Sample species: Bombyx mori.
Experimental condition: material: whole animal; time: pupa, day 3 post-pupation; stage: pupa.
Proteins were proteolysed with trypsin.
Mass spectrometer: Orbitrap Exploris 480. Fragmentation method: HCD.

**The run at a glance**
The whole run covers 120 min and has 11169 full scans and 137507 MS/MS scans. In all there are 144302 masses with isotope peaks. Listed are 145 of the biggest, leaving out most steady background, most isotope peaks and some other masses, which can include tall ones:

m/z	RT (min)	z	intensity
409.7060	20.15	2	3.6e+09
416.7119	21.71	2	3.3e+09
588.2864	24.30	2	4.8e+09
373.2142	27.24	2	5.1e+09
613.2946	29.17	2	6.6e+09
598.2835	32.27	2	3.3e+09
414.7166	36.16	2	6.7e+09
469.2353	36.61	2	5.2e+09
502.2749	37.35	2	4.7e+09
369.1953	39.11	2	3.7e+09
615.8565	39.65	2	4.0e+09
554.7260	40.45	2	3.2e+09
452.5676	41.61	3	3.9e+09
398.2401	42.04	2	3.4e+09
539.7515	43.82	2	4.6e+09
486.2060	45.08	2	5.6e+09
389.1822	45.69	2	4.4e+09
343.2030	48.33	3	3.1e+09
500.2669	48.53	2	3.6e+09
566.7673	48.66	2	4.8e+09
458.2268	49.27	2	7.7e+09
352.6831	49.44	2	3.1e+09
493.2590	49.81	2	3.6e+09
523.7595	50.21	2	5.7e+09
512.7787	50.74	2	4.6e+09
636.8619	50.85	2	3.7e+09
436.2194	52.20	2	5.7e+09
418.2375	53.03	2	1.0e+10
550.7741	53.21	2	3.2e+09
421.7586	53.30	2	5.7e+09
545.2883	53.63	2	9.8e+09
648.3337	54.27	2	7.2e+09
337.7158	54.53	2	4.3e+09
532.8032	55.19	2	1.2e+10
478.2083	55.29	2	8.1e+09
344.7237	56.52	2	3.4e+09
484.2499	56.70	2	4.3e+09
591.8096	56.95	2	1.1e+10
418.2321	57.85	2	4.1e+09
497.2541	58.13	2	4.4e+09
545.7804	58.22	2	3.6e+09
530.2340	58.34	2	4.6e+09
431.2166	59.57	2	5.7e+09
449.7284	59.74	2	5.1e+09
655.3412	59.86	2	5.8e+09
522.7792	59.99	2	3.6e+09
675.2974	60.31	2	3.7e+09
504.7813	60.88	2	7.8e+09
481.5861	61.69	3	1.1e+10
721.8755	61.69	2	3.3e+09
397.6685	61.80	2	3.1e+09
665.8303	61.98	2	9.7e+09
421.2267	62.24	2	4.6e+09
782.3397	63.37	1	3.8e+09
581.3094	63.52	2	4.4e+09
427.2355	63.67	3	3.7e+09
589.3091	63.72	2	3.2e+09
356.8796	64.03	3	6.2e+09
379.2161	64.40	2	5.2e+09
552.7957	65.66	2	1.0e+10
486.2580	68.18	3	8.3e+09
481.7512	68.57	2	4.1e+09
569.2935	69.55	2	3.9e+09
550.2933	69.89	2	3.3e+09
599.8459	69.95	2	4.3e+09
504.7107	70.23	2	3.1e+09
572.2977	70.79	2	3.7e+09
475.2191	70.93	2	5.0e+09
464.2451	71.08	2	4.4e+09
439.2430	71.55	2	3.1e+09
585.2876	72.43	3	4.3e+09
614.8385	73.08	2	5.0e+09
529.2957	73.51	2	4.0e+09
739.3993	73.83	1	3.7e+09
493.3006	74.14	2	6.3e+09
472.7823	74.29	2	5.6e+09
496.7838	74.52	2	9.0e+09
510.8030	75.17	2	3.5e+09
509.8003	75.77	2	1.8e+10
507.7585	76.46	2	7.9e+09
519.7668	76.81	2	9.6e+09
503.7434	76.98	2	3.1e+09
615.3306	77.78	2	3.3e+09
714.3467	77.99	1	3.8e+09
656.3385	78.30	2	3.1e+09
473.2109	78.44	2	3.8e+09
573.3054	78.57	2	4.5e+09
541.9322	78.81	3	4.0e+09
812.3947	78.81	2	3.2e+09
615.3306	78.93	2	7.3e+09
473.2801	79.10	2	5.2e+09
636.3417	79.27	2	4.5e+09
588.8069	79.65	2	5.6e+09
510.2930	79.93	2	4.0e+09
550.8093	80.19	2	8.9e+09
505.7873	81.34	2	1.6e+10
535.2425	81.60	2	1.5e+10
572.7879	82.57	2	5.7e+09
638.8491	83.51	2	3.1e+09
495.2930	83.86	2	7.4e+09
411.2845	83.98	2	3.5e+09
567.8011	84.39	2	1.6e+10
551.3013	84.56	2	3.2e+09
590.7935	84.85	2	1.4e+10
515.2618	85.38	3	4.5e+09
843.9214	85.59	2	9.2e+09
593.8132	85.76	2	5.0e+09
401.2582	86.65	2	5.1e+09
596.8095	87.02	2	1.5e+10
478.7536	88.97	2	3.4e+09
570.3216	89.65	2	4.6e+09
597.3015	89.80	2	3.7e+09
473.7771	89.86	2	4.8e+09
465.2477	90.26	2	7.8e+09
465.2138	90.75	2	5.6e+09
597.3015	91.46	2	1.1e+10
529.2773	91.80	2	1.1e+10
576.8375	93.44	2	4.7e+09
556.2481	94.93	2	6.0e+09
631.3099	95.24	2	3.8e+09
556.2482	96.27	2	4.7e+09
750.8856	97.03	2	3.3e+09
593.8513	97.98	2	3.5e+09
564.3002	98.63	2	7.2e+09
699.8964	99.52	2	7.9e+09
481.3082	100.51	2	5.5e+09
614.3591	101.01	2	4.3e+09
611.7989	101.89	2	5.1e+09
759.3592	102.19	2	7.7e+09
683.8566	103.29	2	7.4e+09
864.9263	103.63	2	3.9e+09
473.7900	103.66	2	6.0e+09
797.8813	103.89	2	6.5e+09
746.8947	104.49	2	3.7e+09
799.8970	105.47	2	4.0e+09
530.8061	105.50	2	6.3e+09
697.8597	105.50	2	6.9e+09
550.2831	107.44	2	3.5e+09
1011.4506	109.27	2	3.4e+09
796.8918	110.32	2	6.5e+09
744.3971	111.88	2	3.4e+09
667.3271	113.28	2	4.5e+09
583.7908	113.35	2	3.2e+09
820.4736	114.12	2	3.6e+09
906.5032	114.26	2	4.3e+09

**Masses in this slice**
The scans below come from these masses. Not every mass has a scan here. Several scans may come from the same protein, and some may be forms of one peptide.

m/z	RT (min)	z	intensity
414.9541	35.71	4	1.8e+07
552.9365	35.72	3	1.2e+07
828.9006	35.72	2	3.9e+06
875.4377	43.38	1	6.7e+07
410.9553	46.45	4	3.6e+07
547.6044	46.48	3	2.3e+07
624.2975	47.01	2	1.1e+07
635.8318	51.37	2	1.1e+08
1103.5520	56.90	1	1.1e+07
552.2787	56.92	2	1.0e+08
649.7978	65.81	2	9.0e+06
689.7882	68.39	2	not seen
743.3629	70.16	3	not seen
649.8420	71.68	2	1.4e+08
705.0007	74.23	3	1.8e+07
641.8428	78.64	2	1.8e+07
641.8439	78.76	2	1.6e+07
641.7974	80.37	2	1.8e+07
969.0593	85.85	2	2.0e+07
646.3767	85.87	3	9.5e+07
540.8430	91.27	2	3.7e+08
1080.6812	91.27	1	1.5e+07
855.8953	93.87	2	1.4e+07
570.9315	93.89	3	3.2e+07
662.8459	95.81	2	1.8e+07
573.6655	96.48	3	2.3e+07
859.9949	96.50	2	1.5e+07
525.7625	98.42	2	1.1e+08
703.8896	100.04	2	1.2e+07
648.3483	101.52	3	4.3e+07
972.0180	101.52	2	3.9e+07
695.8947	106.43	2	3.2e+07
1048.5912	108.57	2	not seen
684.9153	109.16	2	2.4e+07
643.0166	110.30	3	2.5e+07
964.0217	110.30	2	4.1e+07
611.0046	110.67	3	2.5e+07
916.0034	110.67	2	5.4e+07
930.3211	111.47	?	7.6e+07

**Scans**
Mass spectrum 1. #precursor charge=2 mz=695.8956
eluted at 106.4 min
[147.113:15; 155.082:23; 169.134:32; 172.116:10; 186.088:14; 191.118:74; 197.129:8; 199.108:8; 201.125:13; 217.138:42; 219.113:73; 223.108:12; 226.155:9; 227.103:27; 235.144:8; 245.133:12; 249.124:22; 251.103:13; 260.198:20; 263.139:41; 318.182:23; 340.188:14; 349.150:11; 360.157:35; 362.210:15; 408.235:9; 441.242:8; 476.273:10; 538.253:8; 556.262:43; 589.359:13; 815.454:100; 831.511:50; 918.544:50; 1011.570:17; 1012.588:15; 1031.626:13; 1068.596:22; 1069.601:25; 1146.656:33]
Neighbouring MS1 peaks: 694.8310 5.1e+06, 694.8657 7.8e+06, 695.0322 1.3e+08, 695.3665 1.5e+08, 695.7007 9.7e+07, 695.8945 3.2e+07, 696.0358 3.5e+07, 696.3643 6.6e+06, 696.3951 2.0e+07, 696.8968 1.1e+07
What each peak is: 831.511 = y7; 918.544 = y8; 1031.626 = y9; 1146.656 = y10; 245.133 = b2; 360.157 = b3; 217.138 = a2; 362.210 = internal YVV
Peptide: MLDISPYVVVVR (prob. 0.90)
Another precursor seems to contribute: AFVYSYGQVGPVPELTDIK/3 at m/z 695.03, with 147.113 = y1; 219.113 = b2; 260.198 = y2; 318.182 = b3; 476.273 = y4; 589.359 = y5; 815.454 = y7; 1011.570 = y9; 1068.596 = y10

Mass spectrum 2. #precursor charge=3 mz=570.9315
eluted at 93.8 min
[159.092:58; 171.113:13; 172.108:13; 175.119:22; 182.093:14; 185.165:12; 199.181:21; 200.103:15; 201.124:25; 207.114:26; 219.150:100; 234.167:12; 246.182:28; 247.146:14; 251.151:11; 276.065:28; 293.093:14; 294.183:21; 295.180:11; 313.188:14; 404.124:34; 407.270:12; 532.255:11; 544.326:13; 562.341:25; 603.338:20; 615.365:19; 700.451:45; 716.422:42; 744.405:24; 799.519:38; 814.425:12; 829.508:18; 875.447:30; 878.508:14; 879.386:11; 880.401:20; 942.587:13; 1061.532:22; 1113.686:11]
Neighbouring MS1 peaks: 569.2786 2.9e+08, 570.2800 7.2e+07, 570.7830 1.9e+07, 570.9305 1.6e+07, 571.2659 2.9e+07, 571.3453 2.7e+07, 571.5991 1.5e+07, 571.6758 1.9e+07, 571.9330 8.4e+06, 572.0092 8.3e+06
What each peak is: 294.183 = y2; 407.270 = y3; 544.326 = y4; 615.365 = y5; 744.405 = y6; 875.447 = y7; 1061.532 = y8; 247.146 = b2; 219.150 = a2; 404.124 = internal C(+57.02)DQ; 159.092 = Imm-W
Peptide: FVC(+57.02)DQWMEAHLFK (prob. 0.99)

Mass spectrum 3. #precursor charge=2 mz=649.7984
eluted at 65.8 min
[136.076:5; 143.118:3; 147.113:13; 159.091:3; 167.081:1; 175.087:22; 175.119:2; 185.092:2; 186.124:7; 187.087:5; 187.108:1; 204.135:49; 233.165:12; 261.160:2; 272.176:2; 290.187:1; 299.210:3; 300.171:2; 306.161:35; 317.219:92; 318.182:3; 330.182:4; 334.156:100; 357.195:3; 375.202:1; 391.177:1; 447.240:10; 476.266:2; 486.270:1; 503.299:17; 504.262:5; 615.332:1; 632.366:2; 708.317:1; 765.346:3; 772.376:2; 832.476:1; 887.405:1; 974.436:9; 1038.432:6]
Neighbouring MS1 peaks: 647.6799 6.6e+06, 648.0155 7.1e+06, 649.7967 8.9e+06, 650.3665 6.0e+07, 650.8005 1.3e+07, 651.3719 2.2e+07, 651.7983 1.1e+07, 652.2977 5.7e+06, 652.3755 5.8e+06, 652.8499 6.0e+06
What each peak is: 175.119 = y1; 375.202 = y3; 708.317 = y5; 1038.432 = y8; 261.160 = b2; 772.376 = y6-CH4SO; 887.405 = y7-CH4SO; 974.436 = y8-CH4SO; 330.182 = b3-H2O; 233.165 = a2; 159.091 = Imm-W
Peptide: FISDQWM(+15.99)EAR (prob. 0.90)

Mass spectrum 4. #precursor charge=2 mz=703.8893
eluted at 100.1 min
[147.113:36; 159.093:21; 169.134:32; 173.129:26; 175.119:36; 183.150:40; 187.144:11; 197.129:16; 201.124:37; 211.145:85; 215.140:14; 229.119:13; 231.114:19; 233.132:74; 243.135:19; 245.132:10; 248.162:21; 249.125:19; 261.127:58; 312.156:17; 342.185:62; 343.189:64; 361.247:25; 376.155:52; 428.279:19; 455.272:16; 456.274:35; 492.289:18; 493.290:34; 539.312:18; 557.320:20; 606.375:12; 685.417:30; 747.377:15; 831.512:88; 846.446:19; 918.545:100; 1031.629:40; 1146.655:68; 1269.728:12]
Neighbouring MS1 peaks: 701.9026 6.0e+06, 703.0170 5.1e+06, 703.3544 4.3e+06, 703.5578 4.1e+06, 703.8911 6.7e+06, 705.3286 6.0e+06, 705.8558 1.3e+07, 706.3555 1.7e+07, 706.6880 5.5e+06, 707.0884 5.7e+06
Against scan 1, this peptide measures about 15.99 Da heavier. The peaks in common include that scan's y7, y8, y9 and y10. Shifted by that mass: scan 1's b2 to 261.127, b3 to 376.155.
What each peak is: 175.119 = y1; 831.512 = y7; 918.545 = y8; 1031.629 = y9; 1146.655 = y10; 261.127 = b2; 376.155 = b3; 197.129 = b2-CH4SO; 312.156 = b3-CH4SO; 233.132 = a2
Peptide: M(+15.99)LDISPYVVVVR (prob. 0.90)

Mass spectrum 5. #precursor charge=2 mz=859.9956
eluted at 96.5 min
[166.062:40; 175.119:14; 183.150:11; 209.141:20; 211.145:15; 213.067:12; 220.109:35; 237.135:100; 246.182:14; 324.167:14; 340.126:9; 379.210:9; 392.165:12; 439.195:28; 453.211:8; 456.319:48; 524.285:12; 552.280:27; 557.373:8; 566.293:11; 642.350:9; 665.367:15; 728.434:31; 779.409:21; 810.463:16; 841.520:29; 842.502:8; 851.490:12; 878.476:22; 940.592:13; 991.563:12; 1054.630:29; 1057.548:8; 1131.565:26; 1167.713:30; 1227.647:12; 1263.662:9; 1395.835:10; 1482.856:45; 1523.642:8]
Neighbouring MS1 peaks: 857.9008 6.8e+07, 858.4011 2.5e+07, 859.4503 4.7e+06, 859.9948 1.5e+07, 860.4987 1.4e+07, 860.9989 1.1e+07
What each peak is: 246.182 = y2; 456.319 = y4; 557.373 = y5; 728.434 = y7; 841.520 = y8; 940.592 = y9; 1054.630 = y10; 1167.713 = y11; 1395.835 = y13; 1482.856 = y14; 810.463 = y15(2+); 237.135 = b2; 324.167 = b3; 439.195 = b4; 552.280 = b5; 665.367 = b6; 779.409 = b7; 878.476 = b8; 991.563 = b9; 1263.662 = b12; 209.141 = a2; 524.285 = a5; 851.490 = precursor-NH3(2+); 183.150 = internal PL-CO; 211.145 = internal PL; 340.126 = internal HSD; 453.211 = internal HSDI
Peptide: VHSDILNVIGNTPLVK (prob. 0.99)

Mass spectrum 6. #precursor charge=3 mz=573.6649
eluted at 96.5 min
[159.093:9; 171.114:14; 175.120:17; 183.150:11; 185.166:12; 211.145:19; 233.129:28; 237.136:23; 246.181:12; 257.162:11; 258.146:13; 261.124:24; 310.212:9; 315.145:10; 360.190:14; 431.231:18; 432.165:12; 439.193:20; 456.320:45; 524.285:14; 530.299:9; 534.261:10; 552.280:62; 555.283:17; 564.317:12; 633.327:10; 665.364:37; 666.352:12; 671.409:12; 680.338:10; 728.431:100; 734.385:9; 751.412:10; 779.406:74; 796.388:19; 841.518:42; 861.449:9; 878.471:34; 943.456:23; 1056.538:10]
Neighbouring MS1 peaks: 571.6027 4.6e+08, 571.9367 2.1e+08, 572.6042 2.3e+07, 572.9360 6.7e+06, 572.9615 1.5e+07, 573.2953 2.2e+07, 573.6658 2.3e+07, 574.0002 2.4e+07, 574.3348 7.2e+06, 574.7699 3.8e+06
The same neutral mass as scan 5, in a different charge state and at about the same time. The peaks in common include scan 5's b5, b6, b7, b8, y2, y4, y7 and y8.
What each peak is: 246.181 = y2; 456.320 = y4; 671.409 = y6; 728.431 = y7; 841.518 = y8; 237.136 = b2; 439.193 = b4; 552.280 = b5; 665.364 = b6; 779.406 = b7; 878.471 = b8; 534.261 = b5-H2O; 861.449 = b8-NH3; 431.231 = b8-NH3(2+); 524.285 = a5; 751.412 = a7; 171.114 = internal IG; 183.150 = internal PL-CO; 211.145 = internal PL; 310.212 = internal PLV
Peptide: VHSDILNVIGNTPLVK (prob. 0.99)

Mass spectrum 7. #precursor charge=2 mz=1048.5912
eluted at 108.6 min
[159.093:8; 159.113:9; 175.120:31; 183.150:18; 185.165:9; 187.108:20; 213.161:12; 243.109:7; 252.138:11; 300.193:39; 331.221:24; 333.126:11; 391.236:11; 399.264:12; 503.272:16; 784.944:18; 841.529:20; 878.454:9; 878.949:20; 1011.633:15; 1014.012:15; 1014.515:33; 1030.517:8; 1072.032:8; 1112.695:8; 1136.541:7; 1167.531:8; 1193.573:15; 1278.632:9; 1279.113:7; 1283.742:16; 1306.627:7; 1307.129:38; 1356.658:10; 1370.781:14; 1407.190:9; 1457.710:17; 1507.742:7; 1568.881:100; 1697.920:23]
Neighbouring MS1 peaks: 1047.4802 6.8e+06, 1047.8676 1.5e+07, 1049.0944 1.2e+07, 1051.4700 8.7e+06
What each peak is: 175.120 = y1; 841.529 = y9; 1011.633 = y11; 1283.742 = y14; 1370.781 = y15; 1568.881 = y17; 784.944 = y17(2+); 1697.920 = y18; 187.108 = b2; 300.193 = b3; 399.264 = b4; 159.113 = a2; 185.165 = internal VI-CO; 213.161 = internal VI
Peptide: SVIVEPTSGNTGIGLALAAAVR (prob. 0.90)

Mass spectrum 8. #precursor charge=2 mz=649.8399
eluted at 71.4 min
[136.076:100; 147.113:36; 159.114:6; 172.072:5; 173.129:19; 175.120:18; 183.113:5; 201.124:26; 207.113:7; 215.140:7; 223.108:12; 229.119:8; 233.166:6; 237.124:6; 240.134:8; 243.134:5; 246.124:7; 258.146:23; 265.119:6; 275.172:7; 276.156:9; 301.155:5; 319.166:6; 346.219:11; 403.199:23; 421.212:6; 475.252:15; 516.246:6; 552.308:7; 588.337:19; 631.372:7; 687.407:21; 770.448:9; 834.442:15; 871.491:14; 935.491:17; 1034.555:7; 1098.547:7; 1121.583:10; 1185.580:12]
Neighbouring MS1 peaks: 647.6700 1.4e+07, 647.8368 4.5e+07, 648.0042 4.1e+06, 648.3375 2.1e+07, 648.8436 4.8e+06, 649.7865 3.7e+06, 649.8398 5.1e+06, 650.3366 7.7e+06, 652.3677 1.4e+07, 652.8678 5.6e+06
What each peak is: 147.113 = y1; 275.172 = y2; 475.252 = y4; 588.337 = y5; 687.407 = y6; 834.442 = y7; 935.491 = y8; 1098.547 = y9; 1185.580 = y10; 201.124 = b2; 258.146 = y2-NH3; 770.448 = y7-CH4SO; 871.491 = y8-CH4SO; 1034.555 = y9-CH4SO; 1121.583 = y10-CH4SO; 183.113 = b2-H2O; 173.129 = a2; 215.140 = internal LE-CO; 237.124 = internal YT-CO; 243.134 = internal LE; 265.119 = internal YT; 136.076 = Imm-Y
Peptide: ISYTM(+15.99)VLEAQK (prob. 0.99)

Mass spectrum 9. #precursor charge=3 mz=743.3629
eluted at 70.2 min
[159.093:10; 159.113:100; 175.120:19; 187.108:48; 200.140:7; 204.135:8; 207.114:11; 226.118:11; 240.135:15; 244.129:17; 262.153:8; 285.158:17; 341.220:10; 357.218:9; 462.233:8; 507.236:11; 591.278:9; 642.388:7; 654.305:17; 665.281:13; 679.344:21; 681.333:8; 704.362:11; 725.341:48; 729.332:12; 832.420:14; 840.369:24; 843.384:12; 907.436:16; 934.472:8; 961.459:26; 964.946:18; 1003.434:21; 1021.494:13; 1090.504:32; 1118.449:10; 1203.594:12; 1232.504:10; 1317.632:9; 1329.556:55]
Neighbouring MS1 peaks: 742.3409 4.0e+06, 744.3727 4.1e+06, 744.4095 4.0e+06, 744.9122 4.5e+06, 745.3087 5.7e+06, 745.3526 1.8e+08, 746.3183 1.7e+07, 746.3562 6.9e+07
What each peak is: 175.120 = y1; 262.153 = y2; 507.236 = y4; 654.305 = y5; 725.341 = y6; 840.369 = y7; 1003.434 = y8; 1232.504 = y10; 1329.556 = y11; 665.281 = y11(2+); 729.332 = y12(2+); 843.384 = y14(2+); 907.436 = y15(2+); 964.946 = y16(2+); 1021.494 = y17(2+); 681.333 = y17(3+); 187.108 = b2; 642.388 = b6; 159.113 = a2; 244.129 = internal DK
Peptide: SVIDKVEKPNDYDAFNMSR (prob. 0.99)

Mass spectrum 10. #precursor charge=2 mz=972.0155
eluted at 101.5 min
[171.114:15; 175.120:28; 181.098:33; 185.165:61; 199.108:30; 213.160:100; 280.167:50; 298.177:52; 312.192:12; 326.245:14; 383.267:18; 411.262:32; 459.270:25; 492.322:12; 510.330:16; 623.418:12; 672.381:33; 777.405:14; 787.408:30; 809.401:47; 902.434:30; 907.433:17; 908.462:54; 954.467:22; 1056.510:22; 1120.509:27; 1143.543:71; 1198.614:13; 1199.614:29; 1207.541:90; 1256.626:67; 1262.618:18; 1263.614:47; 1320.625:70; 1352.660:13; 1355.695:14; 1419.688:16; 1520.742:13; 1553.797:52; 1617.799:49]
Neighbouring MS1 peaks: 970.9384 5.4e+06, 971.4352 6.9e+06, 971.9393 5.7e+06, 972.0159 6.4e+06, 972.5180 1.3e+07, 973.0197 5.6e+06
What each peak is: 175.120 = y1; 459.270 = y4; 672.381 = y6; 787.408 = y7; 902.434 = y8; 1120.509 = y10; 1207.541 = y11; 1320.625 = y12; 1419.688 = y13; 1520.742 = y14; 1617.799 = y15; 809.401 = y15(2+); 213.160 = b2; 326.245 = b3; 623.418 = b6; 1056.510 = y10-CH4SO; 1143.543 = y11-CH4SO; 1256.626 = y12-CH4SO; 1355.695 = y13-CH4SO; 1553.797 = y15-CH4SO; 777.405 = y15-CH4SO(2+); 185.165 = a2; 171.114 = internal VA; 181.098 = internal PT-H2O; 199.108 = internal PT; 280.167 = internal PTV-H2O; 298.177 = internal PTV; 312.192 = internal LPT; 411.262 = internal LPTV
Peptide: VLLPTVLSM(+15.99)ADDNVANVR (prob. 0.99)

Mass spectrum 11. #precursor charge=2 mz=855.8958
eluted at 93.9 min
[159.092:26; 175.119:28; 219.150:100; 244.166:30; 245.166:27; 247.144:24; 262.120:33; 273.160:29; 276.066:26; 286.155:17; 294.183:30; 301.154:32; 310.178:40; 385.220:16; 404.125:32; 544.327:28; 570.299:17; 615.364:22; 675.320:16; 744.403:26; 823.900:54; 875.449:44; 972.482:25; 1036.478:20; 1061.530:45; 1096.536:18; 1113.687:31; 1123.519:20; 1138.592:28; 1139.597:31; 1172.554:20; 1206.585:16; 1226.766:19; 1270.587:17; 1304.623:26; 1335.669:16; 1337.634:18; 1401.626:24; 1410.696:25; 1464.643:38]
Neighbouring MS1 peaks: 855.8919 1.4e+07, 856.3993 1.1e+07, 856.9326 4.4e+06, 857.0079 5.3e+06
The same neutral mass as scan 2, in a different charge state and at about the same time. The peaks in common include scan 2's b2, y2, y4, y5, y6, y7 and y8.
What each peak is: 294.183 = y2; 544.327 = y4; 615.364 = y5; 744.403 = y6; 875.449 = y7; 1061.530 = y8; 1304.623 = y10; 1464.643 = y11; 247.144 = b2; 1172.554 = y9-NH3; 219.150 = a2; 404.125 = internal C(+57.02)DQ; 159.092 = Imm-W
Peptide: FVC(+57.02)DQWMEAHLFK (prob. 0.99)

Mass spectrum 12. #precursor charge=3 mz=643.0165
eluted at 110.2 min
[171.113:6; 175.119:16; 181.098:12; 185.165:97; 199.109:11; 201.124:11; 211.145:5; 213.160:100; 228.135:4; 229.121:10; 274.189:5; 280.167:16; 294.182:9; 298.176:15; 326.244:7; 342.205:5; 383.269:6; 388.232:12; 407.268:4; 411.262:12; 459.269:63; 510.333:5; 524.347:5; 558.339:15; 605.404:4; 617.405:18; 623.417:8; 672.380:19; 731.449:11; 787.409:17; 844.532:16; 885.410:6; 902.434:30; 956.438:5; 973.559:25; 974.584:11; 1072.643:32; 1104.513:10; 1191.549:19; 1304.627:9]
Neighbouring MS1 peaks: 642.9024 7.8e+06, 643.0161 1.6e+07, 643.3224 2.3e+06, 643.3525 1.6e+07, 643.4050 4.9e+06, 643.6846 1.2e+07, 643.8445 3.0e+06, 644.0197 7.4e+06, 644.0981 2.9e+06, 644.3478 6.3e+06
Compared with scan 10, this peptide measures about 15.99 Da lighter. The peaks in common include that scan's b2, b3, b6, y1, y4, y6, y7 and y8. Moved by the same mass: that scan's y10 to 1104.513, y11 to 1191.549, y12 to 1304.627.
What each peak is: 175.119 = y1; 274.189 = y2; 388.232 = y3; 459.269 = y4; 558.339 = y5; 672.380 = y6; 787.409 = y7; 902.434 = y8; 1104.513 = y10; 1191.549 = y11; 1304.627 = y12; 213.160 = b2; 326.244 = b3; 524.347 = b5; 623.417 = b6; 885.410 = y8-NH3; 956.438 = y9-NH3; 605.404 = b6-H2O; 185.165 = a2; 171.113 = internal VA; 181.098 = internal PT-H2O; 199.109 = internal PT; 201.124 = internal TV; 211.145 = internal LP; 280.167 = internal PTV-H2O; 298.176 = internal PTV; 411.262 = internal LPTV
Peptide: VLLPTVLSMADDNVANVR (prob. 0.99)
Another precursor seems to contribute: VLVEINPLLFK/2 at m/z 642.90, with 294.182 = y2; 407.268 = y3; 617.405 = y5; 731.449 = y6; 844.532 = y7; 1072.643 = y9

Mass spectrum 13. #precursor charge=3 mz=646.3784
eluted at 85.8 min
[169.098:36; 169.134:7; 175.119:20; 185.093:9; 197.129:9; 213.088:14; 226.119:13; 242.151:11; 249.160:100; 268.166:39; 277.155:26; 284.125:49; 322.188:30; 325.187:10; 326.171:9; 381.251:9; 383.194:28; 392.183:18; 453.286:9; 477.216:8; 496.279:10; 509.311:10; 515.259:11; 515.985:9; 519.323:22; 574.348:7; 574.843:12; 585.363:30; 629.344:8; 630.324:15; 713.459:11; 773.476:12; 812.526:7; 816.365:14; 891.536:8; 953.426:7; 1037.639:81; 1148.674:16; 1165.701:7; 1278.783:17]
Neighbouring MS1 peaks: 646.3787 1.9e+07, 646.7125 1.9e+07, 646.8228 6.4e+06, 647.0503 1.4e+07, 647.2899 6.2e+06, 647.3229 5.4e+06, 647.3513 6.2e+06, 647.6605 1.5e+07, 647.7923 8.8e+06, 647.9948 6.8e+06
What each peak is: 585.363 = y5; 713.459 = y6; 812.526 = y7; 1037.639 = y9; 519.323 = y9(2+); 1165.701 = y10; 1278.783 = y11; 773.476 = y14(2+); 515.985 = y14(3+); 277.155 = b2; 392.183 = b3; 1148.674 = y10-NH3; 574.348 = y10-H2O(2+); 574.843 = y10-NH3(2+); 249.160 = a2; 169.098 = internal PA; 169.134 = internal PV-CO; 185.093 = internal DP-CO; 197.129 = internal PV; 213.088 = internal DP; 226.119 = internal QP; 242.151 = internal IQ; 268.166 = internal PAV; 284.125 = internal DPA; 325.187 = internal PQV; 326.171 = internal LDP; 381.251 = internal PAVI; 383.194 = internal DPAV; 453.286 = internal PQVK; 509.311 = internal PAVIQ
Peptide: YLDPAVIQPQVKPVLEK (prob. 0.99)

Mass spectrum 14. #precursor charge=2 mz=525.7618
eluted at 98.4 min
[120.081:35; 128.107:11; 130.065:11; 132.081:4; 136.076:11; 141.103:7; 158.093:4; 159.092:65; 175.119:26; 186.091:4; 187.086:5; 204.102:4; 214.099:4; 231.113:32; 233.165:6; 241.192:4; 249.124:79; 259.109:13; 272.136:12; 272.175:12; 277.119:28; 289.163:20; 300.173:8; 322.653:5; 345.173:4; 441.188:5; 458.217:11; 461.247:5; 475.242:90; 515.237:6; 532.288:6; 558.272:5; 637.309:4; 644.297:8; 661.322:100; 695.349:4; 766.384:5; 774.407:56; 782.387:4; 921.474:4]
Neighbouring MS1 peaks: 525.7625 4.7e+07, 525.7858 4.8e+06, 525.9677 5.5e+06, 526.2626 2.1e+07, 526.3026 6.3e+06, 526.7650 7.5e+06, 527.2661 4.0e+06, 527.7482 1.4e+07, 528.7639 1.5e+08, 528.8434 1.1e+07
What each peak is: 175.119 = y1; 289.163 = y2; 475.242 = y3; 661.322 = y4; 774.407 = y5; 921.474 = y6; 277.119 = b2; 158.093 = y1-NH3; 272.136 = y2-NH3; 458.217 = y3-NH3; 644.297 = y4-NH3; 322.653 = y4-NH3(2+); 259.109 = b2-H2O; 558.272 = b4-H2O; 249.124 = a2; 272.175 = internal LW-CO; 300.173 = internal LW; 120.081 = Imm-F; 159.092 = Imm-W
Peptide: EFLWWNR (prob. 0.99)

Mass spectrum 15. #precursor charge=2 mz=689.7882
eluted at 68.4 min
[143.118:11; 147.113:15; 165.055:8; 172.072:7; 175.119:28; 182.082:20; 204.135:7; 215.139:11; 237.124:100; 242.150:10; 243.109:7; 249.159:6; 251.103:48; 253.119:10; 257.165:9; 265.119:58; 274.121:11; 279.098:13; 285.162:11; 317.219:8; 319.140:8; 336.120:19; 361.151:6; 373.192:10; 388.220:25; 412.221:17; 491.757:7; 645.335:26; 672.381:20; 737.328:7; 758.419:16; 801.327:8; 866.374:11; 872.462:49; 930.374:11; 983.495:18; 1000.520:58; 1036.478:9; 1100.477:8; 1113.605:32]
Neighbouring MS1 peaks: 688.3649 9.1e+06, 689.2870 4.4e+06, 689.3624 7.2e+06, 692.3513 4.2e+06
What each peak is: 147.113 = y1; 801.327 = y6; 930.374 = y7; 1100.477 = y9; 279.098 = b2; 336.120 = b3; 737.328 = y6-CH4SO; 866.374 = y7-CH4SO; 1036.478 = y9-CH4SO; 251.103 = a2
Peptide: DYGLEC(+57.02)EM(+15.99)FAK (prob. 0.99)
Another precursor seems to contribute: TYIQNLNNLER/2 at m/z 689.36, with 175.119 = y1; 265.119 = b2; 645.335 = y5; 758.419 = y6; 872.462 = y7; 1000.520 = y8; 1113.605 = y9

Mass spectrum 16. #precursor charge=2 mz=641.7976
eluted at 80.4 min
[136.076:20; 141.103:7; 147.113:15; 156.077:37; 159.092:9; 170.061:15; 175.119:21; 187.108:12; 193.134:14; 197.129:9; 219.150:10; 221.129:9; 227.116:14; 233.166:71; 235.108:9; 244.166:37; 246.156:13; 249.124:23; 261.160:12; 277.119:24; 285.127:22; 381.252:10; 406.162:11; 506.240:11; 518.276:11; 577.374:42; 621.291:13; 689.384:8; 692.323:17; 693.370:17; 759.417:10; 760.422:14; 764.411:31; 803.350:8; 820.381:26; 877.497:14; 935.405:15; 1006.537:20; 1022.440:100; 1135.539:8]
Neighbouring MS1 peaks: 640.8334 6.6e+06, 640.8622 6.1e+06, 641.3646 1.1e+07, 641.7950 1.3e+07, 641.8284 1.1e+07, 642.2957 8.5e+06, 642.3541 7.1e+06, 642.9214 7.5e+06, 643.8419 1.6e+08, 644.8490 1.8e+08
Compared with scan 3, the neutral mass is about 16.00 Da lighter. Recurring here: that scan's b2 and y1. Shifted by that mass: scan 3's y5 to 692.323, y8 to 1022.440.
What each peak is: 175.119 = y1; 246.156 = y2; 506.240 = y4; 692.323 = y5; 820.381 = y6; 935.405 = y7; 1022.440 = y8; 261.160 = b2; 803.350 = y6-NH3; 233.166 = a2; 159.092 = Imm-W
Peptide: FISDQWMEAR (prob. 0.99)

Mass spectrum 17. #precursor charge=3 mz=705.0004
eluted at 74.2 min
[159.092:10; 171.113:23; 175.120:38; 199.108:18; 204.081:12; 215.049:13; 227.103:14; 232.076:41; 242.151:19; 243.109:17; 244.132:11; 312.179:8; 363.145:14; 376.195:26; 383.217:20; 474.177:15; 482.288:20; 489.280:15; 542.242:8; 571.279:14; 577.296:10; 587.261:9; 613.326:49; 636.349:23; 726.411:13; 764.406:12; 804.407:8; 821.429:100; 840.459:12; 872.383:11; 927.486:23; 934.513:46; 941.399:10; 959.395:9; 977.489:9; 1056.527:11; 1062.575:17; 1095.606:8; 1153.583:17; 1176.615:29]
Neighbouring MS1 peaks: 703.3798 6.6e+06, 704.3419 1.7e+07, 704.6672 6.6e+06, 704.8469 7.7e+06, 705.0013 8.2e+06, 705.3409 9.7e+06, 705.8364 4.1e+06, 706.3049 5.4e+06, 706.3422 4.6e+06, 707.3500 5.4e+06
What each peak is: 175.120 = y1; 312.179 = y2; 383.217 = y3; 482.288 = y4; 613.326 = y5; 726.411 = y6; 840.459 = y7; 927.486 = y8; 1056.527 = y9; 1153.583 = y10; 577.296 = y10(2+); 199.108 = b2; 571.279 = b6; 872.383 = b8; 941.399 = b9-H2O; 171.113 = a2; 227.103 = internal PE; 159.092 = Imm-W
Peptide: TPTEAAWDSPESNIMVAHR at M+1 (prob. 0.99)

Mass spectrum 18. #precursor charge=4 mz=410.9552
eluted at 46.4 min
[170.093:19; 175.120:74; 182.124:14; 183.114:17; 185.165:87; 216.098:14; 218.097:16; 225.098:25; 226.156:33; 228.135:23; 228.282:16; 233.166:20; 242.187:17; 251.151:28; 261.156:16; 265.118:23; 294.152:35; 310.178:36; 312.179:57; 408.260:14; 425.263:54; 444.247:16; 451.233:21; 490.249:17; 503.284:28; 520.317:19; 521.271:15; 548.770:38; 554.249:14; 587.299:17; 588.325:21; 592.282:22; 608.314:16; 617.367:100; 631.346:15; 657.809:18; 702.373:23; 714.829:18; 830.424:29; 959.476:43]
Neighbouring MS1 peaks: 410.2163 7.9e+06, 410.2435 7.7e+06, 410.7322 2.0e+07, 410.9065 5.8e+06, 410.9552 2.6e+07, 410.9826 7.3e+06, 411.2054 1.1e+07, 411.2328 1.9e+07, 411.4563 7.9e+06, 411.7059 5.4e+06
What each peak is: 175.120 = y1; 312.179 = y2; 425.263 = y3; 588.325 = y4; 702.373 = y5; 830.424 = y6; 959.476 = y7; 548.770 = y8(2+); 592.282 = y9(2+); 657.809 = y10(2+); 714.829 = y11(2+); 310.178 = b3-NH3; 185.165 = a2; 225.098 = internal SH; 228.135 = internal LN; 251.151 = internal LH
Peptide: VLNMSHEQNYLHR (prob. 0.99)

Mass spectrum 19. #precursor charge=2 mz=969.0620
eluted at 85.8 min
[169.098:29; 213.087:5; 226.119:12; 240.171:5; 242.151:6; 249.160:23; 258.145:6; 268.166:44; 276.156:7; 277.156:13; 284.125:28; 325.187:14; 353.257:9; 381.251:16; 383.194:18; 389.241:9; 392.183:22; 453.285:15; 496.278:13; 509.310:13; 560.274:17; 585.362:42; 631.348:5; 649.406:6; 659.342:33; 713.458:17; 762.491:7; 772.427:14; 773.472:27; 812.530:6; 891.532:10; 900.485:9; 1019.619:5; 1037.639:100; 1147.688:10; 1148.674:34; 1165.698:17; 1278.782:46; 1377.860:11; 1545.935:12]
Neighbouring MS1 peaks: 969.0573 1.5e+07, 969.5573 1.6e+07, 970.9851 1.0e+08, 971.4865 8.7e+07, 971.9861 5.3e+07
Same neutral mass as scan 13, in a different charge state and at about the same time. Recurring here: that scan's b3, y5, y6, y7, y9, y10, y11 and y14(2+).
What each peak is: 276.156 = y2; 389.241 = y3; 585.362 = y5; 713.458 = y6; 812.530 = y7; 1037.639 = y9; 1165.698 = y10; 1278.782 = y11; 1377.860 = y12; 1545.935 = y14; 773.472 = y14(2+); 277.156 = b2; 392.183 = b3; 560.274 = b5; 659.342 = b6; 772.427 = b7; 900.485 = b8; 258.145 = y2-H2O; 1019.619 = y9-H2O; 1147.688 = y10-H2O; 1148.674 = y10-NH3; 249.160 = a2; 631.348 = a6; 169.098 = internal PA; 213.087 = internal DP; 226.119 = internal QP; 242.151 = internal IQ; 268.166 = internal PAV; 284.125 = internal DPA; 325.187 = internal PQV; 381.251 = internal PAVI; 383.194 = internal DPAV; 453.285 = internal PQVK; 509.310 = internal PAVIQ; 649.406 = internal PQVKPV
Peptide: YLDPAVIQPQVKPVLEK (prob. 0.99)

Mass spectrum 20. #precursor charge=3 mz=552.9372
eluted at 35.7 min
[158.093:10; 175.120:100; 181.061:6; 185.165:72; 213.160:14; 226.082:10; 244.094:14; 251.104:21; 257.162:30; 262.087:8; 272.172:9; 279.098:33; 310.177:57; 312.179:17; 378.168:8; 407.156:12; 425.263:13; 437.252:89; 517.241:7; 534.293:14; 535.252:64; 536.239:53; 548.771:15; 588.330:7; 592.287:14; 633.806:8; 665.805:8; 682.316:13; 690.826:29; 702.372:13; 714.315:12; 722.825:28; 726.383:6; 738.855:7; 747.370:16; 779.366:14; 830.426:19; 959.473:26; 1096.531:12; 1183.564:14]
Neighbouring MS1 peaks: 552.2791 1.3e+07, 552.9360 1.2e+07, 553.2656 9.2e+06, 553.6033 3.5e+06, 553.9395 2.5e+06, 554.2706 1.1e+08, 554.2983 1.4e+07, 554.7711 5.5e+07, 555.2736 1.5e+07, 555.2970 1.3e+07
Against scan 18, the neutral mass is about 16.00 Da heavier. Recurring here: scan 18's y2, y3, y4, y5, y6, y7, y8(2+) and y9(2+). Moved by the same mass, divided by the ion's charge: scan 18's y10(2+) to 665.805, y11(2+) to 722.825.
What each peak is: 175.120 = y1; 312.179 = y2; 425.263 = y3; 588.330 = y4; 702.372 = y5; 830.426 = y6; 959.473 = y7; 1096.531 = y8; 548.771 = y8(2+); 1183.564 = y9; 592.287 = y9(2+); 665.805 = y10(2+); 722.825 = y11(2+); 779.366 = y12(2+); 213.160 = b2; 158.093 = y1-NH3; 633.806 = y10-CH4SO(2+); 690.826 = y11-CH4SO(2+); 714.315 = y11-NH3(2+); 747.370 = y12-CH4SO(2+); 310.177 = b3-NH3; 185.165 = a2; 262.087 = internal NM(+15.99)
Peptide: VLNM(+15.99)SHEQNYLHR (prob. 0.99)

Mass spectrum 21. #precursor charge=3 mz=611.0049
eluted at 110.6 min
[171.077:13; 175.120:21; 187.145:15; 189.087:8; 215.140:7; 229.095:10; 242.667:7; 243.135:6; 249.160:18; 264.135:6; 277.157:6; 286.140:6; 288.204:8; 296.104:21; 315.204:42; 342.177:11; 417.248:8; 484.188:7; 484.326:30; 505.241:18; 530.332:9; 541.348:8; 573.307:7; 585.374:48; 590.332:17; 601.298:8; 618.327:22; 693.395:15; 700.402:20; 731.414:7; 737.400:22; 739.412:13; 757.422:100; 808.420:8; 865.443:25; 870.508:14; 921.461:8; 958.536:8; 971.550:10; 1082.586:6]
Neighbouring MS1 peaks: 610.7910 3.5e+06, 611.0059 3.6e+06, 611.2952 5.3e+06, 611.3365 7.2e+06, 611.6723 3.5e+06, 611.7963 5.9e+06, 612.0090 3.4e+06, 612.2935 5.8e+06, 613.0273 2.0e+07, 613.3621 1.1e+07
What each peak is: 175.120 = y1; 484.326 = y4; 242.667 = y4(2+); 585.374 = y5; 700.402 = y6; 757.422 = y7; 870.508 = y8; 971.550 = y9; 573.307 = y15(3+); 277.157 = b2; 505.241 = b4; 618.327 = b5; 731.414 = b6; 739.412 = y7-H2O; 1082.586 = y10-H2O; 601.298 = b5-NH3; 249.160 = a2; 590.332 = a5; 187.145 = internal TI-CO; 215.140 = internal TI; 229.095 = internal NN; 243.135 = internal LE; 286.140 = internal IGD; 342.177 = internal NNI
Peptide: IYNNILETIGDTPLVR (prob. 0.99)

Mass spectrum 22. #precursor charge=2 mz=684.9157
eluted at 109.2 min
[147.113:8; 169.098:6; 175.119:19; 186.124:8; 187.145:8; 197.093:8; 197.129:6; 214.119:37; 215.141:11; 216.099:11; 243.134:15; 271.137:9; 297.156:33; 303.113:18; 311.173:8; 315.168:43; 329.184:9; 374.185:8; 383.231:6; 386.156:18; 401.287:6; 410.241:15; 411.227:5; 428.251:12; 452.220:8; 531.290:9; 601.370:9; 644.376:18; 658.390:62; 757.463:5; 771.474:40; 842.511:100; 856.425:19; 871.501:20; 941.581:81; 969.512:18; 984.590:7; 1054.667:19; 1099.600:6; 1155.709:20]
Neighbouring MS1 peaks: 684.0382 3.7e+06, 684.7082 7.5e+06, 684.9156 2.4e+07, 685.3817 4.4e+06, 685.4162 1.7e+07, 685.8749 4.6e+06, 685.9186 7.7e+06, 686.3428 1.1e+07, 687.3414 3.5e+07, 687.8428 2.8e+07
What each peak is: 175.119 = y1; 401.287 = y3; 601.370 = y5; 658.390 = y6; 771.474 = y7; 842.511 = y8; 941.581 = y9; 1054.667 = y10; 1155.709 = y11; 214.119 = b2; 315.168 = b3; 428.251 = b4; 197.093 = b2-NH3; 297.156 = b3-H2O; 410.241 = b4-H2O; 411.227 = b4-NH3; 186.124 = a2; 187.145 = internal TL-CO; 197.129 = internal TL-H2O; 215.141 = internal TL; 216.099 = internal NT; 243.134 = internal EI; 311.173 = internal NTL-H2O; 329.184 = internal NTL
Peptide: VNTLVALGAEIIR (prob. 0.99)

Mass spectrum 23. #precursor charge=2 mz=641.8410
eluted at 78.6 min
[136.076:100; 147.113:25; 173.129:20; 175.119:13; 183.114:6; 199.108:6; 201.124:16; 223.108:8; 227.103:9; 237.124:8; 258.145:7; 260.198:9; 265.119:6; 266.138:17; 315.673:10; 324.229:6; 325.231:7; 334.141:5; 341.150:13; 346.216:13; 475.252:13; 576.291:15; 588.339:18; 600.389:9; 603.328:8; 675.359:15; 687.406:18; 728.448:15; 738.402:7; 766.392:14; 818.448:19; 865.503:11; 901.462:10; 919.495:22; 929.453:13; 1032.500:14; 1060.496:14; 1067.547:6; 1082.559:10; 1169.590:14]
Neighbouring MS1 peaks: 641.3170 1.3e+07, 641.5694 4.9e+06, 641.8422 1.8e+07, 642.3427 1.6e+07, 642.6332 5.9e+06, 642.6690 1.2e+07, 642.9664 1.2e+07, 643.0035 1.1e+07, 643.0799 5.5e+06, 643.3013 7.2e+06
Against scan 8, this peptide measures about 16.00 Da lighter. Recurring here: that scan's b2, y1, y4, y5 and y6. Shifted by that mass: scan 8's y7 to 818.448, y8 to 919.495, y9 to 1082.559, y10 to 1169.590.
What each peak is: 147.113 = y1; 475.252 = y4; 588.339 = y5; 687.406 = y6; 818.448 = y7; 919.495 = y8; 1082.559 = y9; 1169.590 = y10; 201.124 = b2; 258.145 = y2-NH3; 576.291 = y10-H2O(2+); 183.114 = b2-H2O; 173.129 = a2; 237.124 = internal YT-CO; 265.119 = internal YT; 136.076 = Imm-Y
Peptide: ISYTMVLEAQK (prob. 0.99)

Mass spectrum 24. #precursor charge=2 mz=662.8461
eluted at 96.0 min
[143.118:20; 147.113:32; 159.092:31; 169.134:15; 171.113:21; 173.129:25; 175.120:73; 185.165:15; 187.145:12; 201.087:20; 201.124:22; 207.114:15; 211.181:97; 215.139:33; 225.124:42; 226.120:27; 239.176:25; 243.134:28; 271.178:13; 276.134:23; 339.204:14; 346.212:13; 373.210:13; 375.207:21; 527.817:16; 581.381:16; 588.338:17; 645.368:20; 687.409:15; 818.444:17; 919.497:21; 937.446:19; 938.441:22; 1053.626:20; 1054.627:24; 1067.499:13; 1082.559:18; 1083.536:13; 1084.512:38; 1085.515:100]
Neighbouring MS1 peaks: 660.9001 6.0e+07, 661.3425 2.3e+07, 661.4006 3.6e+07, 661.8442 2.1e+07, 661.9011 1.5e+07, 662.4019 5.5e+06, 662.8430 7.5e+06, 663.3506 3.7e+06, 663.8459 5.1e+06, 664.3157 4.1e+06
Relative to scan 23, this peptide measures about 42.01 Da heavier. Recurring here: that scan's y1, y5, y6, y7, y8 and y9. Shifted by that mass: scan 23's b2 to 243.134.
What each peak is: 147.113 = y1; 346.212 = y3; 588.338 = y5; 687.409 = y6; 818.444 = y7; 919.497 = y8; 1082.559 = y9; 243.134 = b2; 225.124 = b2-H2O; 215.139 = a2
Peptide: (+42.01)-ISYTMVLEAQK (prob. 0.85); alternatively other (prob. 0.15)

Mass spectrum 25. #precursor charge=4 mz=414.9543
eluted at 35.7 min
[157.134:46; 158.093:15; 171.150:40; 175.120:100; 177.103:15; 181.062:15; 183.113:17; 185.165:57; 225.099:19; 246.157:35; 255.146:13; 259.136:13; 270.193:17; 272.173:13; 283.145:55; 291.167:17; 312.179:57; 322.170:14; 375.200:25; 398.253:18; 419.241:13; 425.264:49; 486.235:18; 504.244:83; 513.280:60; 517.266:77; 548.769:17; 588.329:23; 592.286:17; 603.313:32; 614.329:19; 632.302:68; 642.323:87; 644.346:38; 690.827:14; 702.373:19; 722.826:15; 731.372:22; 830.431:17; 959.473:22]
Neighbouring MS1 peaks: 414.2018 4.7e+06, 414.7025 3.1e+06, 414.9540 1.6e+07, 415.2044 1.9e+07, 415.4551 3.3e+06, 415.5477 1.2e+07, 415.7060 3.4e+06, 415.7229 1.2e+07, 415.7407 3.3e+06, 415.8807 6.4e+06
The same neutral mass as scan 20, in a different charge state and at about the same time. Shared peaks include scan 20's y3, y4, y5, y6, y7, y8(2+), y9(2+) and y11(2+).
What each peak is: 175.120 = y1; 312.179 = y2; 425.264 = y3; 588.329 = y4; 702.373 = y5; 830.431 = y6; 959.473 = y7; 548.769 = y8(2+); 592.286 = y9(2+); 722.826 = y11(2+); 158.093 = y1-NH3; 690.827 = y11-CH4SO(2+); 185.165 = a2
Peptide: VLNM(+15.99)SHEQNYLHR (prob. 0.99)

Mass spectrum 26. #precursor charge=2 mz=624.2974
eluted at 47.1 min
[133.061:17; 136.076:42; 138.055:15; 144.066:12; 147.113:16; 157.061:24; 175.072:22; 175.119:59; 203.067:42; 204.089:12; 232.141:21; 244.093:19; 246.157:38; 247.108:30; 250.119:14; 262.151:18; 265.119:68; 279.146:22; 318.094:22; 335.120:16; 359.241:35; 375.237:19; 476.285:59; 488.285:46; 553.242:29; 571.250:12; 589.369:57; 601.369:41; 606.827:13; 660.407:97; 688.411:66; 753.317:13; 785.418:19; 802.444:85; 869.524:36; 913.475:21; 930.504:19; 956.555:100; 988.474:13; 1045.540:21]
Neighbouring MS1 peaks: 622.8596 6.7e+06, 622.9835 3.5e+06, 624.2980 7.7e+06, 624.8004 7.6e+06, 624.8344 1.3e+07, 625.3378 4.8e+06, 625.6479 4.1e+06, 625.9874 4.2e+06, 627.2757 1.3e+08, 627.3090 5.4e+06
What each peak is: 175.119 = y1; 246.157 = y2; 359.241 = y3; 488.285 = y4; 601.369 = y5; 802.444 = y7; 930.504 = y8; 1045.540 = y9; 203.067 = b2; 318.094 = b3; 785.418 = y7-NH3; 913.475 = y8-NH3; 175.072 = a2; 244.093 = internal DQ
Peptide: SDDQNSLEIAR (prob. 0.99)

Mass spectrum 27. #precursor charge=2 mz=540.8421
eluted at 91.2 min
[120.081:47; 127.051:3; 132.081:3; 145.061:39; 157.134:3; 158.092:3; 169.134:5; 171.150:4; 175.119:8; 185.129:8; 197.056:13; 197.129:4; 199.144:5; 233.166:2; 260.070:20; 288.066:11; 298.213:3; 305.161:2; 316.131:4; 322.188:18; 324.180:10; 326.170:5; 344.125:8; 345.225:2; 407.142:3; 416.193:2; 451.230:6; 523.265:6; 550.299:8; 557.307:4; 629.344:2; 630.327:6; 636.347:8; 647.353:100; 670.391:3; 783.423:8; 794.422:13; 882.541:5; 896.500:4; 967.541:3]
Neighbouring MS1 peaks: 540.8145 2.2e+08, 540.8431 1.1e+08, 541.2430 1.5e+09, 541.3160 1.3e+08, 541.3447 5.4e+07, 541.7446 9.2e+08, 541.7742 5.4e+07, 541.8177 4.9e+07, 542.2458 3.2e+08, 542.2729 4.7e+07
What each peak is: 175.119 = y1; 345.225 = y3; 557.307 = y5; 670.391 = y6; 882.541 = y8; 199.144 = b2; 298.213 = b3; 158.092 = y1-NH3; 171.150 = a2
Peptide: VVVILPDGIR (prob. 0.90)

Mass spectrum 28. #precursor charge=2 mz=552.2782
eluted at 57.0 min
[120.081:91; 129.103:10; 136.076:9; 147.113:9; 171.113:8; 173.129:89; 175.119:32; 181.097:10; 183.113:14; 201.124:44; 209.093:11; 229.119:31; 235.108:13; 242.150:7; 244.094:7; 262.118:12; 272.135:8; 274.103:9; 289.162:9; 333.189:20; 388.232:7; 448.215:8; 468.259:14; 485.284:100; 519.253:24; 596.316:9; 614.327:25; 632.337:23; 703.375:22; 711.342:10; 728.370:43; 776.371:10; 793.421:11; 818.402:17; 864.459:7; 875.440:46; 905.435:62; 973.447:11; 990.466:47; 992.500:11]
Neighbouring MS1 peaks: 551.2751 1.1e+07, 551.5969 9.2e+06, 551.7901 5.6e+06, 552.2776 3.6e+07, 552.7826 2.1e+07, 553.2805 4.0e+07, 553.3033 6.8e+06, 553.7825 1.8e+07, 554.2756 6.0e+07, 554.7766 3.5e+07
What each peak is: 175.119 = y1; 289.162 = y2; 388.232 = y3; 485.284 = y4; 614.327 = y5; 728.370 = y6; 875.440 = y7; 990.466 = y8; 229.119 = b2; 272.135 = y2-NH3; 468.259 = y4-NH3; 596.316 = y5-H2O; 711.342 = y6-NH3; 973.447 = y8-NH3; 201.124 = a2; 244.094 = internal NE; 262.118 = internal FN; 120.081 = Imm-F
Peptide: IDFNEPVNR (prob. 0.99)

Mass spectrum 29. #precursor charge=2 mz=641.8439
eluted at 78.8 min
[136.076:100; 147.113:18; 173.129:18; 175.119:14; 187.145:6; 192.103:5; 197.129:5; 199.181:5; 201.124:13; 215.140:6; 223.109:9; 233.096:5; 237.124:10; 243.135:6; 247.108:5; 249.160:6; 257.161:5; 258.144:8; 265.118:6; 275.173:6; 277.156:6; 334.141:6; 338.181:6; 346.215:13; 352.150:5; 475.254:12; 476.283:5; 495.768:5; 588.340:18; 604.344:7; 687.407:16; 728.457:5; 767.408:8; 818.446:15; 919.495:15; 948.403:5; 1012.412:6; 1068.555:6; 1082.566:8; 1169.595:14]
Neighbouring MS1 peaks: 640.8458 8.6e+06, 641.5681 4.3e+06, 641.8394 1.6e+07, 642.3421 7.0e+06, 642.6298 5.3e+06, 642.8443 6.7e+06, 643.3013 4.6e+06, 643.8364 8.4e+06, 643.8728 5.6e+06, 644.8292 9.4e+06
Same precursor as scan 23 and at about the same time. The peaks in common include scan 23's y1, y4, y5, y6, y7, y8, y9 and y10.
What each peak is: 147.113 = y1; 275.173 = y2; 475.254 = y4; 588.340 = y5; 687.407 = y6; 818.446 = y7; 919.495 = y8; 1082.566 = y9; 1169.595 = y10; 201.124 = b2; 257.161 = y2-H2O; 258.144 = y2-NH3; 173.129 = a2; 215.140 = internal LE-CO; 233.096 = internal TM; 237.124 = internal YT-CO; 243.135 = internal LE; 247.108 = internal YT-H2O; 265.118 = internal YT; 334.141 = internal SYT-H2O; 352.150 = internal SYT; 136.076 = Imm-Y
Peptide: ISYTMVLEAQK (prob. 0.90)

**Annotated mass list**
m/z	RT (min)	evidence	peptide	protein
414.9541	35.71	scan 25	VLNM(+15.99)SHEQNYLHR	Protein phosphatase PP2A regulatory subunit A (A0A8R2AHV8)
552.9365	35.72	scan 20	VLNM(+15.99)SHEQNYLHR	Protein phosphatase PP2A regulatory subunit A (A0A8R2AHV8)
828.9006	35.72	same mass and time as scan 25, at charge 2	VLNM(+15.99)SHEQNYLHR	Protein phosphatase PP2A regulatory subunit A (A0A8R2AHV8)
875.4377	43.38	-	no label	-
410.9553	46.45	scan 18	VLNMSHEQNYLHR	Protein phosphatase PP2A regulatory subunit A (A0A8R2AHV8)
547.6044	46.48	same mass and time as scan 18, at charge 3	VLNMSHEQNYLHR	Protein phosphatase PP2A regulatory subunit A (A0A8R2AHV8)
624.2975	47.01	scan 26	SDDQNSLEIAR	Cystathionine beta-synthase (A0A8R2R3R1)
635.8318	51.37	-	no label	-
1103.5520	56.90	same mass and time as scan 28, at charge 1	IDFNEPVNR	Cystathionine beta-synthase (A0A8R2R3R1)
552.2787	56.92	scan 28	IDFNEPVNR	Cystathionine beta-synthase (A0A8R2R3R1)
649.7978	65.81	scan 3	FISDQWM(+15.99)EAR	Cystathionine beta-synthase (A0A8R2R3R1)
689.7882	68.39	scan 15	DYGLEC(+57.02)EM(+15.99)FAK	Cystathionine beta-synthase (A0A8R2R3R1)
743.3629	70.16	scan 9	SVIDKVEKPNDYDAFNMSR	Cystathionine beta-synthase (A0A8R2R3R1)
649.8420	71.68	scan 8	ISYTM(+15.99)VLEAQK	Cystathionine beta-synthase (A0A8R2R3R1)
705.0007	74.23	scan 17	TPTEAAWDSPESNIMVAHR at M+1	Cystathionine beta-synthase (A0A8R2R3R1)
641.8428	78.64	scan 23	ISYTMVLEAQK	Cystathionine beta-synthase (A0A8R2R3R1)
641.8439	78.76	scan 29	ISYTMVLEAQK	Cystathionine beta-synthase (A0A8R2R3R1)
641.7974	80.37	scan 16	FISDQWMEAR	Cystathionine beta-synthase (A0A8R2R3R1)
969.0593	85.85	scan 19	YLDPAVIQPQVKPVLEK	Protein phosphatase PP2A regulatory subunit A (A0A8R2AHV8)
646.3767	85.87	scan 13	YLDPAVIQPQVKPVLEK	Protein phosphatase PP2A regulatory subunit A (A0A8R2AHV8)
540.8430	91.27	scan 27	VVVILPDGIR	Cystathionine beta-synthase (A0A8R2R3R1)
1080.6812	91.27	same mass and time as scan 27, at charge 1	VVVILPDGIR	Cystathionine beta-synthase (A0A8R2R3R1)
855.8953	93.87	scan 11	FVC(+57.02)DQWMEAHLFK	Cystathionine beta-synthase (A0A8R2R3R1)
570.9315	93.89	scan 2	FVC(+57.02)DQWMEAHLFK	Cystathionine beta-synthase (A0A8R2R3R1)
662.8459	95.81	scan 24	(+42.01)-ISYTMVLEAQK	Cystathionine beta-synthase (A0A8R2R3R1)
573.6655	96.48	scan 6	VHSDILNVIGNTPLVK	Cystathionine beta-synthase (A0A8R2R3R1)
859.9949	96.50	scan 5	VHSDILNVIGNTPLVK	Cystathionine beta-synthase (A0A8R2R3R1)
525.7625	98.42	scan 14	EFLWWNR	Cystathionine beta-synthase (A0A8R2R3R1)
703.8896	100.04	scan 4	M(+15.99)LDISPYVVVVR	Cystathionine beta-synthase (A0A8R2R3R1)
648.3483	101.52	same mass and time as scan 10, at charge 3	VLLPTVLSM(+15.99)ADDNVANVR	Protein phosphatase PP2A regulatory subunit A (A0A8R2AHV8)
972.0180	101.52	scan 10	VLLPTVLSM(+15.99)ADDNVANVR	Protein phosphatase PP2A regulatory subunit A (A0A8R2AHV8)
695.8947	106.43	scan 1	MLDISPYVVVVR	Cystathionine beta-synthase (A0A8R2R3R1)
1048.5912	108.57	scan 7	SVIVEPTSGNTGIGLALAAAVR	Cystathionine beta-synthase (A0A8R2R3R1)
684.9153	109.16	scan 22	VNTLVALGAEIIR	Cystathionine beta-synthase (A0A8R2R3R1)
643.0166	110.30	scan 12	VLLPTVLSMADDNVANVR	Protein phosphatase PP2A regulatory subunit A (A0A8R2AHV8)
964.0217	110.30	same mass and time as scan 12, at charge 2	VLLPTVLSMADDNVANVR	Protein phosphatase PP2A regulatory subunit A (A0A8R2AHV8)
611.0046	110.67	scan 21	IYNNILETIGDTPLVR	Cystathionine beta-synthase (A0A8R2R3R1)
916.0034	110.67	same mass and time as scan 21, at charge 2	IYNNILETIGDTPLVR	Cystathionine beta-synthase (A0A8R2R3R1)
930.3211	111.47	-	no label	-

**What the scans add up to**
- Scans 1, 2, 3, 4, 5, 6, 7, 8, 9, 11, 14, 15, 16, 17, 21, 22, 23, 24, 26, 27, 28 and 29: 15 peptides of Cystathionine beta-synthase (A0A8R2R3R1). These scans cover residues 12-27, 34-44, 58-68, 248-266, 302-311, 317-329, 335-341, 406-414, 527-542, 592-613, 630-661, 778-788, 837-846 and 954-965 of its 987 residues.
- Scans 10, 12, 13, 18, 19, 20 and 25: 3 peptides of Protein phosphatase PP2A regulatory subunit A (101741612, A0A8R2AHV8). These scans cover residues 488-500, 522-539 and 552-568 of its 590 residues.